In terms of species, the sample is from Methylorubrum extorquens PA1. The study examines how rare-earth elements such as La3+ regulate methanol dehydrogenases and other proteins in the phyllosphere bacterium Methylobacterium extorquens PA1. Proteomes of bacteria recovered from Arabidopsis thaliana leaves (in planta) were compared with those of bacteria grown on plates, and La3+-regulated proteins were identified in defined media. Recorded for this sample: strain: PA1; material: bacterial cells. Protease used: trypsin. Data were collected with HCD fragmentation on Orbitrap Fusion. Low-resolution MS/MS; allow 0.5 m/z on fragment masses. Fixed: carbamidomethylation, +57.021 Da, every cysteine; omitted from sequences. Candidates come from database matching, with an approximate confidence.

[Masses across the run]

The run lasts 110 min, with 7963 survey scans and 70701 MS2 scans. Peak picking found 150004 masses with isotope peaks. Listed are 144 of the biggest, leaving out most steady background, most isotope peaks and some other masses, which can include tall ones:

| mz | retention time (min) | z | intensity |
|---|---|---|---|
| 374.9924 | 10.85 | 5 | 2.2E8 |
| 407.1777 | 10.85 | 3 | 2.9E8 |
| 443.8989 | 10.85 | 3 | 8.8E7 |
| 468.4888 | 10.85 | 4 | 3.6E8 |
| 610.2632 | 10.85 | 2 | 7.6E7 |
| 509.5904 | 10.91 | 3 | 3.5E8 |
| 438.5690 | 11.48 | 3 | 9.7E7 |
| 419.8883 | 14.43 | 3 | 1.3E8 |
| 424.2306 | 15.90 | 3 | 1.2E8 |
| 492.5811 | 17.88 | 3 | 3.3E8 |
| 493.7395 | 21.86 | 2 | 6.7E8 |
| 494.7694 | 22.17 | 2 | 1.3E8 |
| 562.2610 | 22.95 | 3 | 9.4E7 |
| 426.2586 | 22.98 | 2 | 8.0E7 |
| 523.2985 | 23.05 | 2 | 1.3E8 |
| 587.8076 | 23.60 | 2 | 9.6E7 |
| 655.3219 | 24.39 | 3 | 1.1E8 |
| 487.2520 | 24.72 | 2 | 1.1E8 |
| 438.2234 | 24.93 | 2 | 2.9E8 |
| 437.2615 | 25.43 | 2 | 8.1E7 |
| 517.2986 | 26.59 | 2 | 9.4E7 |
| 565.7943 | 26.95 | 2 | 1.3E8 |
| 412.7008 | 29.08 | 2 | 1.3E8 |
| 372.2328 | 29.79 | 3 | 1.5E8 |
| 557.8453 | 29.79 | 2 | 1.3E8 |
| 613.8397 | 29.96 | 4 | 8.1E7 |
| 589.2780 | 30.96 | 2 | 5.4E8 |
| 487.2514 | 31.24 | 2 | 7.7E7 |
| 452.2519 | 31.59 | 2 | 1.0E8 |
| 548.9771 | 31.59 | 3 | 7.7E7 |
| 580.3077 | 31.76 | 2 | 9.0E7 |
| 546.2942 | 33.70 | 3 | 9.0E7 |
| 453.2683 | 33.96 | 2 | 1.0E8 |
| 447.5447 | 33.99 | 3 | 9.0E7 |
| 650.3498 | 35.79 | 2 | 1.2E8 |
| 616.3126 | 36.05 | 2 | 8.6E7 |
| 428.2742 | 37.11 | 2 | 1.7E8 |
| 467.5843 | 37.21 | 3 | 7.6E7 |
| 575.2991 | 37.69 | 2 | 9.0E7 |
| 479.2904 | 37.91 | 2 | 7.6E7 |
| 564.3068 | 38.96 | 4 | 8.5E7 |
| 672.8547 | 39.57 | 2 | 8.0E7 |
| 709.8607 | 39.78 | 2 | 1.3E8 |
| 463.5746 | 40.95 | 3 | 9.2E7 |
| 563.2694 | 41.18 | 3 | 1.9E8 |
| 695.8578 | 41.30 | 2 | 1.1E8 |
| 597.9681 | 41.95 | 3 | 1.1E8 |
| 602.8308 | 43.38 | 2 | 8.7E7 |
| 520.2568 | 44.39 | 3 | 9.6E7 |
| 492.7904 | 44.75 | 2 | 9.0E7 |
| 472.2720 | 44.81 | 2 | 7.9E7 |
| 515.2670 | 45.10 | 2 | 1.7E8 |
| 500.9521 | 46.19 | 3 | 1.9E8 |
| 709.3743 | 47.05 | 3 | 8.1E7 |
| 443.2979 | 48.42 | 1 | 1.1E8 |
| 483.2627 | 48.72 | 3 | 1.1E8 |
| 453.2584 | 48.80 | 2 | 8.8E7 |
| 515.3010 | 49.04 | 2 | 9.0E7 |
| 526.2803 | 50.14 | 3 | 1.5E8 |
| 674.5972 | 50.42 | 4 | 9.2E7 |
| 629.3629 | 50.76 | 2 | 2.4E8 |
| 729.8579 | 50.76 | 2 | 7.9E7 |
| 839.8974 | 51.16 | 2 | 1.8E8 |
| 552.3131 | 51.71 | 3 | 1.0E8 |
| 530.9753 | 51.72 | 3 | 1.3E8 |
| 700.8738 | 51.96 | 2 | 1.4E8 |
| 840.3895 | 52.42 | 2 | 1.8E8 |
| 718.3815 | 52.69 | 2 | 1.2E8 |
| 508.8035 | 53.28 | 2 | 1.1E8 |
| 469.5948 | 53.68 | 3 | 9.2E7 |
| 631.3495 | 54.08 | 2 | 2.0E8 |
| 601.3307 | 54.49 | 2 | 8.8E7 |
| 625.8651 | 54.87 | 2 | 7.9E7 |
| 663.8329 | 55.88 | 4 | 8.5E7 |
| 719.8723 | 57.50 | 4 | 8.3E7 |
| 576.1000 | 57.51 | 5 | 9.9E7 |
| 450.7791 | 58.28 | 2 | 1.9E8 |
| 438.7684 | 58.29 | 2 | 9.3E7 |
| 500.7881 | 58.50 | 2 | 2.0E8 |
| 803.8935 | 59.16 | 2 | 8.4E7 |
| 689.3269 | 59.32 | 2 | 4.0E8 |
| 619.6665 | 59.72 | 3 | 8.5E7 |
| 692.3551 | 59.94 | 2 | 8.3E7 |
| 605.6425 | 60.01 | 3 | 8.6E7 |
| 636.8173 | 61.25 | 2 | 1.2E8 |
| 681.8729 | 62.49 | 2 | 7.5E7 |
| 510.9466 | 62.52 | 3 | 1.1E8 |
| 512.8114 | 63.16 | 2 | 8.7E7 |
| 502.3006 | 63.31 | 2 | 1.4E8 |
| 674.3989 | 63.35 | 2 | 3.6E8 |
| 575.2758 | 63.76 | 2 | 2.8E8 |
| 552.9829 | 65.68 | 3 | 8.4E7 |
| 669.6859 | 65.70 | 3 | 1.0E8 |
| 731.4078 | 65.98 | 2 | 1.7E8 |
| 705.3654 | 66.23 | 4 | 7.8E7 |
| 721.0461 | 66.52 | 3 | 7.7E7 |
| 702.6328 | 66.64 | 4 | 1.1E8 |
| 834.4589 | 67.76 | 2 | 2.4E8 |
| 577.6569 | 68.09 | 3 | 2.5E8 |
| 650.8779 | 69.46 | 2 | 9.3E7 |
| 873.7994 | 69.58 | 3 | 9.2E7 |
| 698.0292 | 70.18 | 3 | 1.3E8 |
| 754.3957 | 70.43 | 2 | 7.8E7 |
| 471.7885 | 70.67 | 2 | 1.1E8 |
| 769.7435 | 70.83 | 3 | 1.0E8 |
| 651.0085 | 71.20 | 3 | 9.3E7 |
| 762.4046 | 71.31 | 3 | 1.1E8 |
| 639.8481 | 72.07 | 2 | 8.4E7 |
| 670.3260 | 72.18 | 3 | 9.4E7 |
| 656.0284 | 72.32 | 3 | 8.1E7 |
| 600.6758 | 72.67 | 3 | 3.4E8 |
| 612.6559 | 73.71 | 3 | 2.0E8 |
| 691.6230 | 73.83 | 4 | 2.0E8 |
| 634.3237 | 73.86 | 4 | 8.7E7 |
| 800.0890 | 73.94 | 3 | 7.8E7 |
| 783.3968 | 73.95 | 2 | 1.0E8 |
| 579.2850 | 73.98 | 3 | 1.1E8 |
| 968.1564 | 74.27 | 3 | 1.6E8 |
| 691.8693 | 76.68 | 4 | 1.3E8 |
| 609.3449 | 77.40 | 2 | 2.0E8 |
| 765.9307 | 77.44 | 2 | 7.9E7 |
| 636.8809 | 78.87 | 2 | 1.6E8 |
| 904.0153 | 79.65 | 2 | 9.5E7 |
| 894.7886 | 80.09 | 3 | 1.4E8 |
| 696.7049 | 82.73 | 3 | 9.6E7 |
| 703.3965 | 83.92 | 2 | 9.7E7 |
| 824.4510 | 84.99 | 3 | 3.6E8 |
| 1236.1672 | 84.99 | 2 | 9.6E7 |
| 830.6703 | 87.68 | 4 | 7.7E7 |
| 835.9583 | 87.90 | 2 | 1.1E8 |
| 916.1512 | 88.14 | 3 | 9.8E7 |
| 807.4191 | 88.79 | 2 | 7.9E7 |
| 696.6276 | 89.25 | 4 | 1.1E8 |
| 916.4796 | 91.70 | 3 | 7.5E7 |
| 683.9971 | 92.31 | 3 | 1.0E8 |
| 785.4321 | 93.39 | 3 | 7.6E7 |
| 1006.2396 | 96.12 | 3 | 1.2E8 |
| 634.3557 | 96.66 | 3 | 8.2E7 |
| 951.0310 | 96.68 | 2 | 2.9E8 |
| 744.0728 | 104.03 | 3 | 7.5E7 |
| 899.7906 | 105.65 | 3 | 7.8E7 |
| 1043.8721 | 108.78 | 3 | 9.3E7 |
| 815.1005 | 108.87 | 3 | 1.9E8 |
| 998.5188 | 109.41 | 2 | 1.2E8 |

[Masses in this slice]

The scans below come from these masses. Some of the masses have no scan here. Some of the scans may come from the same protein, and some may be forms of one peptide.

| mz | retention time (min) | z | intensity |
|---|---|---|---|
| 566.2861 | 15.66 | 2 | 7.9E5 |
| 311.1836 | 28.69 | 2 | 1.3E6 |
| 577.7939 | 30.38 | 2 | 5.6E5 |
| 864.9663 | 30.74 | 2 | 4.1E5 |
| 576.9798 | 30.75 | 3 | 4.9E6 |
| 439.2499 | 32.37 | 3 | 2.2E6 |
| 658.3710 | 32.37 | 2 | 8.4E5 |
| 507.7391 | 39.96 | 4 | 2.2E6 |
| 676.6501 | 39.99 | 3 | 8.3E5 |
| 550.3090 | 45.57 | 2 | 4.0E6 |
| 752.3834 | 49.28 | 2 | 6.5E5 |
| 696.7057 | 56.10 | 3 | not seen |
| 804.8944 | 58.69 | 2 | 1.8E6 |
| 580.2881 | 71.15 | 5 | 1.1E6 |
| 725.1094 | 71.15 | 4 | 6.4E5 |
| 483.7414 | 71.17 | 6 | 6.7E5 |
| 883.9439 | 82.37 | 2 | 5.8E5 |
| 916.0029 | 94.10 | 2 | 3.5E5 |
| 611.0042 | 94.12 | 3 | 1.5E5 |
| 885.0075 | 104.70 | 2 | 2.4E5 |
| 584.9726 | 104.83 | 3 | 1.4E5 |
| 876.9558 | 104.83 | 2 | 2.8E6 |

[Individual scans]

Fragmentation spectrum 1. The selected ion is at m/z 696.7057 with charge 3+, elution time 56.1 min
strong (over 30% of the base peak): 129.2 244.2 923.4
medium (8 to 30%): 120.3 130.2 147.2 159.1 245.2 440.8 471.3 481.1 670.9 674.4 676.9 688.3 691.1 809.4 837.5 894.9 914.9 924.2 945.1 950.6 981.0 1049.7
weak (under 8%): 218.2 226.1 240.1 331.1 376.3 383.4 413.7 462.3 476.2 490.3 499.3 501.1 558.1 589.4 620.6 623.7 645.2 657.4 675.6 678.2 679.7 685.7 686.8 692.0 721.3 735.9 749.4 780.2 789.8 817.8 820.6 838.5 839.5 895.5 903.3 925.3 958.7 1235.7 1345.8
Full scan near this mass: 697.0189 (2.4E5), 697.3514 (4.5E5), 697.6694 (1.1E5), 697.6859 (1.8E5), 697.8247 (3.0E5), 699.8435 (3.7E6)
Rank 1: KAGEDVIEDRGVTVFIDPK [almost certain]
Source protein: Iron-sulfur cluster assembly accessory protein (KEC54_22415, A0AAX3WE24, Methylorubrum extorquens)
Annotation:
mz,ion
147.2,y1+
244.2,y2+
688.3,y12++
945.1,y17++
981.0,y18++
501.1,b5+
809.4,b15++
923.4,b17++
226.1,y2-H2O+
240.1,b3-NH3+
676.9,b13-H2O++
129.2,b3++ or y1-H2O+
691.1,prec-H2O+++
120.3,immonium F

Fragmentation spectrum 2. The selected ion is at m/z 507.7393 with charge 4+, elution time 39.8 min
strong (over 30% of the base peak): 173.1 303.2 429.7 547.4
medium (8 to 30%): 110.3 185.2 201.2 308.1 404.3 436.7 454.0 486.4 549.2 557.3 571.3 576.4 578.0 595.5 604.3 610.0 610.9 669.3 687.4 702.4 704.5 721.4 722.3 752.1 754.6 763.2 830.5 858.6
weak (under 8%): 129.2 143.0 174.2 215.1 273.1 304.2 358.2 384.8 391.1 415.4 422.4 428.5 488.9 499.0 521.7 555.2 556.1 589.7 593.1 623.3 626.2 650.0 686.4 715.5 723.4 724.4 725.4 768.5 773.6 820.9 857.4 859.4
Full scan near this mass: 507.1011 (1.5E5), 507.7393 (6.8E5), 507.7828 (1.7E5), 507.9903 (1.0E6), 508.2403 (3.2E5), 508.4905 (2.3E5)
Rank 1: SLTSHGFNAAALHGDMDQR [almost certain]
Source protein: DEAD-box ATP-dependent RNA helicase RhpA (KEC54_22425, A0AAX3WCS8, Methylorubrum extorquens)
Annotation:
mz,ion
303.2,y2+
549.2,y4+
721.4,y6+
858.6,y7+
429.7,y7++
486.4,y8++
557.3,y10++
593.1,y11++
650.0,y12++
752.1,y14++
547.4,y15+++
201.2,b2+
173.1,a2+
702.4,a7+
110.3,immonium H
722.3,y6+ 13C
859.4,y7+ 13C

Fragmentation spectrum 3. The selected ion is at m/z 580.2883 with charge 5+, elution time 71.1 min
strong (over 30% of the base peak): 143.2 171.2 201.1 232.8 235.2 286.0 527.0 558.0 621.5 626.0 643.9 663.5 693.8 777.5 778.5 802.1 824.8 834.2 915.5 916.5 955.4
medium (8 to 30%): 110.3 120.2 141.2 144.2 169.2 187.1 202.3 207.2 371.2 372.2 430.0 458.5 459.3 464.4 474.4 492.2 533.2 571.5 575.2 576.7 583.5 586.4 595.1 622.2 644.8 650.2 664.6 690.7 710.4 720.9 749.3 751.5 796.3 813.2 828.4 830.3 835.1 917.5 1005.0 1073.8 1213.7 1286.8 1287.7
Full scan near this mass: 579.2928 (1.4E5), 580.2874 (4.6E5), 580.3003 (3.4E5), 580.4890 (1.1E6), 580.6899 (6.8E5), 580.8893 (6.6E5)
Rank 1: GLDIPAVSHVFNFDVPHHPEDYVHR [highly likely]
Source protein: DEAD-box ATP-dependent RNA helicase RhpA (KEC54_22425, A0AAX3WCS8, Methylorubrum extorquens)
Annotation:
mz,ion
915.5,y7+
458.5,y7++
527.0,y8++
1286.8,y10+
643.9,y10++
824.8,y13++
955.4,y15++
834.2,y21+++
171.2,b2+
286.0,b3+
626.0,b12++
143.2,a2+
576.7,prec-H2O^5
110.3,immonium H
120.2,immonium F
916.5,y7+ 13C
1287.7,y10+ 13C

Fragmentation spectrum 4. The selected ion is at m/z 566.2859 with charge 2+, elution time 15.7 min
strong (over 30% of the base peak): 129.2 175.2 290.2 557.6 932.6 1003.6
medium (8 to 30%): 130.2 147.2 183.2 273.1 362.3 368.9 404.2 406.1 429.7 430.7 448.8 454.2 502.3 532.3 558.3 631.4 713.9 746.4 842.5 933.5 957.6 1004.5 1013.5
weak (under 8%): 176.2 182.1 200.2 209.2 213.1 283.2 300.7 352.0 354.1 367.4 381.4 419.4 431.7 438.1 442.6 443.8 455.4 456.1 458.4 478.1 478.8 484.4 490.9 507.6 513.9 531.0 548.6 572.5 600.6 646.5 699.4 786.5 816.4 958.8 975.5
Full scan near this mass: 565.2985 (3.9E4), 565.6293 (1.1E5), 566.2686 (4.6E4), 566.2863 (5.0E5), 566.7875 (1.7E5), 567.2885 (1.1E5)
Rank 1: KAGEDVIEDR [almost certain]
Source protein: Iron-sulfur cluster assembly accessory protein (KEC54_22415, A0AAX3WE24, Methylorubrum extorquens)
Annotation:
mz,ion
175.2,y1+
290.2,y2+
532.3,y4+
631.4,y5+
746.4,y6+
932.6,y8+
1003.6,y9+
502.3,y9++
200.2,b2+
842.5,b8+
957.6,b9+
273.1,y2-NH3+
182.1,b2-H2O+
183.2,b2-NH3+
484.4,b5-NH3+
557.6,prec-H2O++
933.5,y8+ 13C
1004.5,y9+ 13C

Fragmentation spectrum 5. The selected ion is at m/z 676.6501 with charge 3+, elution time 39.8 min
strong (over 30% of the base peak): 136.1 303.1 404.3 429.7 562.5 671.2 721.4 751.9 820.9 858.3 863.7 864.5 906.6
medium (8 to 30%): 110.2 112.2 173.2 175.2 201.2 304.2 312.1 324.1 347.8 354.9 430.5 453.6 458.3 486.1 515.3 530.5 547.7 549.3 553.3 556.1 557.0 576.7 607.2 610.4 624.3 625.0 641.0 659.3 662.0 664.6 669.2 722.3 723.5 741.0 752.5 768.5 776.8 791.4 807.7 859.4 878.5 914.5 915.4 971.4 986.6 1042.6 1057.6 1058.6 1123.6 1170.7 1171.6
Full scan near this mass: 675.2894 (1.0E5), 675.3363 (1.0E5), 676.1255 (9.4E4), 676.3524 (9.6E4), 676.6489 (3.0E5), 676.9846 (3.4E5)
Same neutral mass as scan 2, at another charge and at about the same time. Shared peaks include that scan's b2+, y2+, y4+, y6+, y7+, y7++ and y14++.
Rank 1: SLTSHGFNAAALHGDMDQR [almost certain]
Source protein: DEAD-box ATP-dependent RNA helicase RhpA (KEC54_22425, A0AAX3WCS8, Methylorubrum extorquens)
Annotation:
mz,ion
175.2,y1+
303.1,y2+
549.3,y4+
721.4,y6+
858.3,y7+
429.7,y7++
971.4,y8+
1042.6,y9+
723.5,y13++
751.9,y14++
914.5,y17++
201.2,b2+
458.3,b9++
986.6,b10+
1057.6,b11+
1170.7,b12+
173.2,a2+
863.7,b17++ or y16++
110.2,immonium H
722.3,y6+ 13C
859.4,y7+ 13C

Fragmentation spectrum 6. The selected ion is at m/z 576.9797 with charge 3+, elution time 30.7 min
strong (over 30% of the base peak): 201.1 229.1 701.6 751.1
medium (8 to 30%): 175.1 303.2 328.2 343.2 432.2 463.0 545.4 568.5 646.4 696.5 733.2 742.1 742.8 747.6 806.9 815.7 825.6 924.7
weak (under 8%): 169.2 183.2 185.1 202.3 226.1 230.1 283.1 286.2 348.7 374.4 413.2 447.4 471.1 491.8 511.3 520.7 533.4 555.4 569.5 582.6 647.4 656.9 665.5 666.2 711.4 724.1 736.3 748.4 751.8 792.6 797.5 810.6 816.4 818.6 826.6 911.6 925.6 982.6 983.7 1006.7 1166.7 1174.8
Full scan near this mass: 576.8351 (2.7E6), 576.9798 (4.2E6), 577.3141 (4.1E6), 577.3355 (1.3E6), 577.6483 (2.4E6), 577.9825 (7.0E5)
Rank 1: VEVARPASTATTIEQR [almost certain]
Source protein: DEAD-box ATP-dependent RNA helicase RhpA (KEC54_22425, A0AAX3WCS8, Methylorubrum extorquens)
Annotation:
mz,ion
175.1,y1+
303.2,y2+
432.2,y3+
545.4,y4+
646.4,y5+
747.6,y6+
701.6,y13++
751.1,y14++
815.7,y15++
229.1,b2+
328.2,b3+
555.4,b5+
810.6,b8+
911.6,b9+
982.6,b10+
491.8,b10++
286.2,y2-NH3+
742.1,y14-H2O++
201.1,a2+
806.9,y15-NH3++ or y15-H2O++
647.4,y5+ 13C
748.4,y6+ 13C
983.7,b10+ 13C

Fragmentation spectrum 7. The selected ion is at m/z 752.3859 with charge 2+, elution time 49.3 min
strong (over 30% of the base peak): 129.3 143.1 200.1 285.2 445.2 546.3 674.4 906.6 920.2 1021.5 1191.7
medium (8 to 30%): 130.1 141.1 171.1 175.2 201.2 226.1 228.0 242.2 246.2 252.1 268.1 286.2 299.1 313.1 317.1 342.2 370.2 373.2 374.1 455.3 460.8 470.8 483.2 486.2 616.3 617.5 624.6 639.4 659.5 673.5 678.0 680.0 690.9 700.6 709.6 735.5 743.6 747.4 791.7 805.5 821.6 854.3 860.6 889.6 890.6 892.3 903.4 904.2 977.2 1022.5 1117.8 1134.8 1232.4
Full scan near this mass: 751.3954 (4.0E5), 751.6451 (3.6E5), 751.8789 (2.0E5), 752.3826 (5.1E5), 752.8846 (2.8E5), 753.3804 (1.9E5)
Rank 1: AAGIGLDTMQTGAAAR [almost certain]
Source protein: Mth938-like domain-containing protein (KEC54_23680, A0A2N9AKE1, Methylorubrum extorquens)
Annotation:
mz,ion
175.2,y1+
246.2,y2+
317.1,y3+
445.2,y5+
546.3,y6+
674.4,y7+
805.5,y8+
906.6,y9+
1021.5,y10+
1134.8,y11+
1191.7,y12+
143.1,b2+
200.1,b3+
313.1,b4+
370.2,b5+
483.2,b6+
285.2,a4+
342.2,a5+
455.3,a6+
743.6,prec-H2O++
1022.5,y10+ 13C

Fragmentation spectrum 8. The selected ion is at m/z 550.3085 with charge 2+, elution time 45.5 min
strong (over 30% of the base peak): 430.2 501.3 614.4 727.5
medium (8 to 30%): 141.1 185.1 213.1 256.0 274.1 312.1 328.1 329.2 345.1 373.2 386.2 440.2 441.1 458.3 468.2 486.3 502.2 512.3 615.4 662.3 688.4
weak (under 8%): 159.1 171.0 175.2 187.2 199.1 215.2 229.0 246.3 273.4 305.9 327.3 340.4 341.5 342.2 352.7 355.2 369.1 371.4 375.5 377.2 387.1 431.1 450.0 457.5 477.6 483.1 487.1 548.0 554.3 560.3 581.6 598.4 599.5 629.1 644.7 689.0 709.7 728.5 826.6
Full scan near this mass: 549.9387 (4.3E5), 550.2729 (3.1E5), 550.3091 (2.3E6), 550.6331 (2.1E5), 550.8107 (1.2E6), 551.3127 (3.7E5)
Rank 1: GTDVLIATPGR [almost certain]
Source protein: DEAD-box ATP-dependent RNA helicase RhpA (KEC54_22425, A0AAX3WCS8, Methylorubrum extorquens)
Annotation:
mz,ion
175.2,y1+
329.2,y3+
430.2,y4+
501.3,y5+
614.4,y6+
727.5,y7+
826.6,y8+
159.1,b2+
274.1,b3+
373.2,b4+
486.3,b5+
599.5,b6+
215.2,y2-NH3+
141.1,b2-H2O+
256.0,b3-H2O+
355.2,b4-H2O+
468.2,b5-H2O+
345.1,a4+
458.3,a5+
431.1,y4+ 13C
487.1,b5+ 13C
502.2,y5+ 13C
615.4,y6+ 13C
728.5,y7+ 13C

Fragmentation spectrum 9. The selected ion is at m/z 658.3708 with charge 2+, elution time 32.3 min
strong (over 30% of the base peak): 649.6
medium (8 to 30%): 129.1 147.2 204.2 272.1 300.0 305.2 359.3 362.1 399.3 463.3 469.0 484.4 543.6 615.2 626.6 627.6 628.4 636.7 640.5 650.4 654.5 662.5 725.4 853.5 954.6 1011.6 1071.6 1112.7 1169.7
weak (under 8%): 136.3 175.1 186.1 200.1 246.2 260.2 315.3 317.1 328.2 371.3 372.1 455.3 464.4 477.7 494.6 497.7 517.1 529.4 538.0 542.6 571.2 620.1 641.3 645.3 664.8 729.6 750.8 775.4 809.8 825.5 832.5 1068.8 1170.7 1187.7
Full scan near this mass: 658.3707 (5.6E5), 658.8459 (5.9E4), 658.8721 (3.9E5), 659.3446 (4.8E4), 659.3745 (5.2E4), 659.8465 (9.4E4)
Rank 1: RDVLGIAQTGTGK [almost certain]
Source protein: DEAD-box ATP-dependent RNA helicase RhpA (KEC54_22425, A0AAX3WCS8, Methylorubrum extorquens)
Annotation:
mz,ion
147.2,y1+
204.2,y2+
305.2,y3+
463.3,y5+
662.5,y7+
775.4,y8+
832.5,y9+
272.1,b2+
371.3,b3+
484.4,b4+
654.5,b6+
725.4,b7+
853.5,b8+
954.6,b9+
1011.6,b10+
1112.7,b11+
1169.7,b12+
186.1,y2-H2O+
645.3,y7-NH3+
129.1,a1+ or y1-H2O+
649.6,prec-H2O++
464.4,y5+ 13C
1170.7,b12+ 13C

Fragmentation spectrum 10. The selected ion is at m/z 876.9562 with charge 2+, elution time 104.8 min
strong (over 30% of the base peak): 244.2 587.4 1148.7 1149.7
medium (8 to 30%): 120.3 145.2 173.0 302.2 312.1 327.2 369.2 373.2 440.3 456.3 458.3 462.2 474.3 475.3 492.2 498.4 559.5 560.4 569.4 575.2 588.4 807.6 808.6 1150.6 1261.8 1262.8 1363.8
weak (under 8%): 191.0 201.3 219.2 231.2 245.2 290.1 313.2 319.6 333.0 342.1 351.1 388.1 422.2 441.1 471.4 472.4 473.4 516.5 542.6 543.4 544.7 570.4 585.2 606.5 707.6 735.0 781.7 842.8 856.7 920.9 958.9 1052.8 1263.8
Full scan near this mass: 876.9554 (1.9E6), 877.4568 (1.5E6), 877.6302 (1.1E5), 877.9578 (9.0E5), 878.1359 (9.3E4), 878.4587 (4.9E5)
Rank 1: TAAFTLPMLTMLETGR [almost certain]
Source protein: DEAD-box ATP-dependent RNA helicase RhpA (KEC54_22425, A0AAX3WCS8, Methylorubrum extorquens)
Annotation:
mz,ion
333.0,y3+
462.2,y4+
807.6,y7+
1148.7,y10+
1261.8,y11+
173.0,b2+
244.2,b3+
492.2,b5+
373.2,b4-H2O+
474.3,b5-H2O+
587.4,b6-H2O+
145.2,a2+
575.2,y5+ or y10++
120.3,immonium F
588.4,b6-H2O+ 13C
1262.8,y11+ 13C

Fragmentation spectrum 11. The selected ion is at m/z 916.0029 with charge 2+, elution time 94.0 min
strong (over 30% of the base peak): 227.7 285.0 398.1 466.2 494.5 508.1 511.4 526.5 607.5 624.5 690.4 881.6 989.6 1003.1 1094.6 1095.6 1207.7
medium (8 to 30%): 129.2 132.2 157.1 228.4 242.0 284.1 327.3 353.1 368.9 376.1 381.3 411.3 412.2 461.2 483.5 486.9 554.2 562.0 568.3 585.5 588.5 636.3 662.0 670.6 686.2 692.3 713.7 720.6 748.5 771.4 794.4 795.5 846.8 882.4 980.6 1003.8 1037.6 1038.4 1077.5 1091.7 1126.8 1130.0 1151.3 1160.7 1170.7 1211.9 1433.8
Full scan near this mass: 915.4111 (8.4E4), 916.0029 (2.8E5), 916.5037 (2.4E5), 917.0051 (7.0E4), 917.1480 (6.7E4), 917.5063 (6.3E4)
Rank 1: LNVALIIGGVSFADQDAK [almost certain]
Source protein: DEAD-box ATP-dependent RNA helicase RhpA (KEC54_22425, A0AAX3WCS8, Methylorubrum extorquens)
Annotation:
mz,ion
461.2,y4+
794.4,y7+
881.6,y8+
980.6,y9+
1094.6,y11+
1207.7,y12+
1433.8,y14+
228.4,b2+
327.3,b3+
398.1,b4+
511.4,b5+
624.5,b6+
129.2,y1-H2O+
1077.5,y11-NH3+
381.3,b4-NH3+
494.5,b5-NH3+
607.5,b6-NH3+
720.6,b7-NH3+
483.5,a5+
1037.6,y10+ or b11+
795.5,y7+ 13C
882.4,y8+ 13C
1095.6,y11+ 13C

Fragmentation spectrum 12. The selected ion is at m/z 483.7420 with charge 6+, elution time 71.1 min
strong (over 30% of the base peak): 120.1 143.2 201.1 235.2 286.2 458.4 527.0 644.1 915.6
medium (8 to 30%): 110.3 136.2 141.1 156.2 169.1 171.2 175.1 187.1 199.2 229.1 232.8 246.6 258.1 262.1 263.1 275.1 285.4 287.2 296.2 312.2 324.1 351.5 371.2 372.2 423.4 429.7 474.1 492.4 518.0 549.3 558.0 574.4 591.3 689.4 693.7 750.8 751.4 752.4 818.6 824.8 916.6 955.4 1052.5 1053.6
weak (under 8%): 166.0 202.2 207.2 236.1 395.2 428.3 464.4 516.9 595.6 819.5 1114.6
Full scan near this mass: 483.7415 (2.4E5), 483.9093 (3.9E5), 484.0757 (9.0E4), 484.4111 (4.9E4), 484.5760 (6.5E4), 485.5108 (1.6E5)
Same neutral mass as scan 3, in a different charge state and at about the same time. Recurring here: scan 3's b2+, b3+, y7+, y7++, y8++, y10++ and y15++.
Rank 1: GLDIPAVSHVFNFDVPHHPEDYVHR [almost certain]
Source protein: DEAD-box ATP-dependent RNA helicase RhpA (KEC54_22425, A0AAX3WCS8, Methylorubrum extorquens)
Annotation:
mz,ion
175.1,y1+
312.2,y2+
574.4,y4+
689.4,y5+
915.6,y7+
458.4,y7++
1052.5,y8+
527.0,y8++
595.6,y9++
644.1,y10++
750.8,y12++
955.4,y15++
171.2,b2+
286.2,b3+
143.2,a2+
371.2,a4+
110.3,immonium H
120.1,immonium F
136.2,immonium Y
916.6,y7+ 13C
1053.6,y8+ 13C

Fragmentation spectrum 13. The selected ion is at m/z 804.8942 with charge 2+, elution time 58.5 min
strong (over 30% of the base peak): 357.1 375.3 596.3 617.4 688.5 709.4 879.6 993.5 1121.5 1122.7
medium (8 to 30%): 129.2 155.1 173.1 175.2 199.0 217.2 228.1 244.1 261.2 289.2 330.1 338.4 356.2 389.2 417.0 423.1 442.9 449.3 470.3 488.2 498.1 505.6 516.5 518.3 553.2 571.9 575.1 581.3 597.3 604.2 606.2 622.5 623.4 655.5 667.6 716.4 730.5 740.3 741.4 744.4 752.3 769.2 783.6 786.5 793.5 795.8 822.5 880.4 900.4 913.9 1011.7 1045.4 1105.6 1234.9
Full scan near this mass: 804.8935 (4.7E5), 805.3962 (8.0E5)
Rank 1: SASELQNGIIFCNR [almost certain]
Source protein: DEAD-box ATP-dependent RNA helicase RhpA (KEC54_22425, A0AAX3WCS8, Methylorubrum extorquens)
Annotation:
mz,ion
175.2,y1+
289.2,y2+
449.3,y3+
596.3,y4+
709.4,y5+
822.5,y6+
879.6,y7+
993.5,y8+
1121.5,y9+
1234.9,y10+
375.3,b4+
488.2,b5+
730.5,b7+
900.4,b9+
228.1,b3-H2O+
357.1,b4-H2O+
470.3,b5-H2O+
795.8,prec-H2O++
597.3,y4+ 13C
880.4,y7+ 13C
1122.7,y9+ 13C

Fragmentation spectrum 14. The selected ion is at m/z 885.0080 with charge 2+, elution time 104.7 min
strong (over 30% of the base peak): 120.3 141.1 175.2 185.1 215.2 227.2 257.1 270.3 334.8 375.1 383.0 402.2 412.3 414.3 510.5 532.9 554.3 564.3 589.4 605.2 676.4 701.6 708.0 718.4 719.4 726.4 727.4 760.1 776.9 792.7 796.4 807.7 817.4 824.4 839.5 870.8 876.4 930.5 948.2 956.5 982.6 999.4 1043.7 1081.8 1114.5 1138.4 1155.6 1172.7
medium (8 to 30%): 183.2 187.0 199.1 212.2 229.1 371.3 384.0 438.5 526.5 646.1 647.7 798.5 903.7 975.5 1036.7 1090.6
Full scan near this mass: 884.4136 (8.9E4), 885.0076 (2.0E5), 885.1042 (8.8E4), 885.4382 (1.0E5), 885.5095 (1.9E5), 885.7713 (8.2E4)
Rank 1: LLLTGVELLVIDEADR [almost certain]
Source protein: DEAD-box ATP-dependent RNA helicase RhpA (KEC54_22425, A0AAX3WCS8, Methylorubrum extorquens)
Annotation:
mz,ion
175.2,y1+
605.2,y5+
718.4,y6+
817.4,y7+
930.5,y8+
1043.7,y9+
1172.7,y10+
227.2,b2+
726.4,b7+
839.5,b8+
199.1,a2+
719.4,y6+ 13C

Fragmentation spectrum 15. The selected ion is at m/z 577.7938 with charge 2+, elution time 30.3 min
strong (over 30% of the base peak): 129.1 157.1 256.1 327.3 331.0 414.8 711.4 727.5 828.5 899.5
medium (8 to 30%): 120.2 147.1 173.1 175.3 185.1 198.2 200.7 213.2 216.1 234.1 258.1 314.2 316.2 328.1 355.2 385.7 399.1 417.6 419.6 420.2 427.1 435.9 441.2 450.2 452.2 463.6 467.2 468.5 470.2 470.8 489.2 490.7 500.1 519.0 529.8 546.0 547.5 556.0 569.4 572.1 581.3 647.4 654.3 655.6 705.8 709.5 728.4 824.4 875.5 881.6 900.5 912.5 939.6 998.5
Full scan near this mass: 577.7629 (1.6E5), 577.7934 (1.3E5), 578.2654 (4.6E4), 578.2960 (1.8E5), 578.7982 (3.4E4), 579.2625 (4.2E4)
Rank 1: (+43.01)-LVATGAEGHEK [highly likely]
Source protein: DEAD-box ATP-dependent RNA helicase RhpA (KEC54_22425, A0AAX3WCS8, Methylorubrum extorquens)
Annotation:
mz,ion
147.1,y1+
470.2,y4+
727.5,y7+
828.5,y8+
414.8,y8++
899.5,y9+
450.2,y9++
998.5,y10+
157.1,b1+
256.1,b2+
327.3,b3+
452.2,y4-H2O+
581.3,y5-H2O+
129.1,a1+
728.4,y7+ 13C
900.5,y9+ 13C

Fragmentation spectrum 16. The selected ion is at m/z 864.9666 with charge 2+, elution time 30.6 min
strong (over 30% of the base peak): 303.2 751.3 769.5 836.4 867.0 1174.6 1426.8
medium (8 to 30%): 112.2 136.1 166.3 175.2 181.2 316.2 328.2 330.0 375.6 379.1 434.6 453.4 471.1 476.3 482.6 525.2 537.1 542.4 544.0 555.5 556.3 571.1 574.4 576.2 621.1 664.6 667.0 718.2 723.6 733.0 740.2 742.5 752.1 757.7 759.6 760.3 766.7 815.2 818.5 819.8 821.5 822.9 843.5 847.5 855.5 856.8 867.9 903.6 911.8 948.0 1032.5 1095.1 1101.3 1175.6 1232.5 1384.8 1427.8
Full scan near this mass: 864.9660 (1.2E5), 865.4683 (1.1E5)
Same neutral mass as scan 6, at another charge and at about the same time. Shared peaks include scan 6's b3+, y1+, y2+ and y14++.
Rank 1: VEVARPASTATTIEQR [almost certain]
Source protein: DEAD-box ATP-dependent RNA helicase RhpA (KEC54_22425, A0AAX3WCS8, Methylorubrum extorquens)
Annotation:
mz,ion
175.2,y1+
303.2,y2+
818.5,y7+
1174.6,y11+
751.3,y14++
328.2,b3+
542.4,b11++
1426.8,b14+
1175.6,y11+ 13C
1427.8,b14+ 13C

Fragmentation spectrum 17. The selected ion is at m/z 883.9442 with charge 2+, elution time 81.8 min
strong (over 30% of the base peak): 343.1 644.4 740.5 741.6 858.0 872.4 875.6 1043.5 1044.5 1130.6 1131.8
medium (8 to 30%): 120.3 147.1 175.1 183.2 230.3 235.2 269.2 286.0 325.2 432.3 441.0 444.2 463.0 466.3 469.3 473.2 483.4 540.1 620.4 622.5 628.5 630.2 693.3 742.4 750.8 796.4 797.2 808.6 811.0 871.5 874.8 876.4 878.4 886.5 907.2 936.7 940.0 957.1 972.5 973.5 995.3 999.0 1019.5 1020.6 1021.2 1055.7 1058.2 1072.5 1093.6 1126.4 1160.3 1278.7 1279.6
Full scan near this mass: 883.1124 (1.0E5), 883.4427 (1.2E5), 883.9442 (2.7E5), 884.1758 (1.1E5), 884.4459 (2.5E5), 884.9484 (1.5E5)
Rank 1: QTLFFSATMPPEIER [almost certain]
Source protein: DEAD-box ATP-dependent RNA helicase RhpA (KEC54_22425, A0AAX3WCS8, Methylorubrum extorquens)
Annotation:
mz,ion
175.1,y1+
740.5,y6+
871.5,y7+
972.5,y8+
1043.5,y9+
1130.6,y10+
230.3,b2+
343.1,b3+
325.2,b3-H2O+
473.2,b4-NH3+
620.4,b5-NH3+
878.4,b8-H2O+
874.8,prec-H2O++

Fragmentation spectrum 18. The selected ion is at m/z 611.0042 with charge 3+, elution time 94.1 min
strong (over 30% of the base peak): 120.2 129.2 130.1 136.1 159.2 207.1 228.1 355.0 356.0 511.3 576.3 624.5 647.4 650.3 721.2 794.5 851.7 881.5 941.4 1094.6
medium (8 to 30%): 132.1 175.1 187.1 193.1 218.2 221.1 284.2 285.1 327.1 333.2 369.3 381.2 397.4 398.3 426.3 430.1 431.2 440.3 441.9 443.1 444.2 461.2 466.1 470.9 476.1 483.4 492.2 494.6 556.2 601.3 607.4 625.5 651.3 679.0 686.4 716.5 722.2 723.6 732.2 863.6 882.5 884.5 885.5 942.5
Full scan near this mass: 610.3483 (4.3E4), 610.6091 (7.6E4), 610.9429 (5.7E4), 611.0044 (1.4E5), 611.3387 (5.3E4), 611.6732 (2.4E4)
Same neutral mass as scan 11, in a different charge state and at about the same time. Shared peaks include scan 11's b2+, b4+, b5+, b6+, y4+, y7+, y8+ and y11+.
Rank 1: LNVALIIGGVSFADQDAK [almost certain]
Source protein: DEAD-box ATP-dependent RNA helicase RhpA (KEC54_22425, A0AAX3WCS8, Methylorubrum extorquens)
Annotation:
mz,ion
218.2,y2+
333.2,y3+
461.2,y4+
576.3,y5+
647.4,y6+
794.5,y7+
881.5,y8+
1094.6,y11+
228.1,b2+
398.3,b4+
511.3,b5+
624.5,b6+
851.7,b9+
426.3,b9++
476.1,b10++
129.2,y1-H2O+
381.2,b4-NH3+
607.4,b6-NH3+
483.4,a5+
120.2,immonium F
625.5,b6+ 13C
882.5,y8+ 13C

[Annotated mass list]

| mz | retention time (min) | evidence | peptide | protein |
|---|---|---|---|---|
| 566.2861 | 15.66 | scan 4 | KAGEDVIEDR | Iron-sulfur cluster assembly accessory protein (A0AAX3WE24) |
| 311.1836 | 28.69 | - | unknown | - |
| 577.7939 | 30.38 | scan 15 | (+43.01)-LVATGAEGHEK | DEAD-box ATP-dependent RNA helicase RhpA (A0AAX3WCS8) |
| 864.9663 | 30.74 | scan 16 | VEVARPASTATTIEQR | DEAD-box ATP-dependent RNA helicase RhpA (A0AAX3WCS8) |
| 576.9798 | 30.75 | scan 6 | VEVARPASTATTIEQR | DEAD-box ATP-dependent RNA helicase RhpA (A0AAX3WCS8) |
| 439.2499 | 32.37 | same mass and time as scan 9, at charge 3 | RDVLGIAQTGTGK | DEAD-box ATP-dependent RNA helicase RhpA (A0AAX3WCS8) |
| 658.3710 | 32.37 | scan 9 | RDVLGIAQTGTGK | DEAD-box ATP-dependent RNA helicase RhpA (A0AAX3WCS8) |
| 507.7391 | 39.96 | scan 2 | SLTSHGFNAAALHGDMDQR | DEAD-box ATP-dependent RNA helicase RhpA (A0AAX3WCS8) |
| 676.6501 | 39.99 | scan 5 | SLTSHGFNAAALHGDMDQR | DEAD-box ATP-dependent RNA helicase RhpA (A0AAX3WCS8) |
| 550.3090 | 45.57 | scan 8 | GTDVLIATPGR | DEAD-box ATP-dependent RNA helicase RhpA (A0AAX3WCS8) |
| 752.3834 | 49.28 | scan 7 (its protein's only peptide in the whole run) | AAGIGLDTMQTGAAAR | Mth938-like domain-containing protein (A0A2N9AKE1) (rests on one peptide) |
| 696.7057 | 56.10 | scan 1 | KAGEDVIEDRGVTVFIDPK | Iron-sulfur cluster assembly accessory protein (A0AAX3WE24) |
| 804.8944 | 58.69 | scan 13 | SASELQNGIIFCNR | DEAD-box ATP-dependent RNA helicase RhpA (A0AAX3WCS8) |
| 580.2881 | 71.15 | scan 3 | GLDIPAVSHVFNFDVPHHPEDYVHR | DEAD-box ATP-dependent RNA helicase RhpA (A0AAX3WCS8) |
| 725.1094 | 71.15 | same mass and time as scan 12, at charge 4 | GLDIPAVSHVFNFDVPHHPEDYVHR | DEAD-box ATP-dependent RNA helicase RhpA (A0AAX3WCS8) |
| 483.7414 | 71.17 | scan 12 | GLDIPAVSHVFNFDVPHHPEDYVHR | DEAD-box ATP-dependent RNA helicase RhpA (A0AAX3WCS8) |
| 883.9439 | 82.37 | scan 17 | QTLFFSATMPPEIER | DEAD-box ATP-dependent RNA helicase RhpA (A0AAX3WCS8) |
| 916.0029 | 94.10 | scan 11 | LNVALIIGGVSFADQDAK | DEAD-box ATP-dependent RNA helicase RhpA (A0AAX3WCS8) |
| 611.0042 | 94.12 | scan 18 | LNVALIIGGVSFADQDAK | DEAD-box ATP-dependent RNA helicase RhpA (A0AAX3WCS8) |
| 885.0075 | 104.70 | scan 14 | LLLTGVELLVIDEADR | DEAD-box ATP-dependent RNA helicase RhpA (A0AAX3WCS8) |
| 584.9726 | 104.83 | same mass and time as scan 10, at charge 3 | TAAFTLPMLTMLETGR | DEAD-box ATP-dependent RNA helicase RhpA (A0AAX3WCS8) |
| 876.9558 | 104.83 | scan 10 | TAAFTLPMLTMLETGR | DEAD-box ATP-dependent RNA helicase RhpA (A0AAX3WCS8) |

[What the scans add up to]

- Scans 1 and 4: 2 peptides of Iron-sulfur cluster assembly accessory protein (KEC54_22415, A0AAX3WE24, Methylorubrum extorquens). These scans cover residues 54-72 of its 126 residues.
- Scans 2, 3, 5, 6, 8, 9, 10, 11, 12, 13, 14, 15, 16, 17 and 18: 11 peptides of DEAD-box ATP-dependent RNA helicase RhpA (KEC54_22425, A0AAX3WCS8, Methylorubrum extorquens). These scans cover residues 39-67, 101-118, 122-132, 142-157, 179-193, 205-231, 241-254, 264-282 and 308-332 of its 519 residues.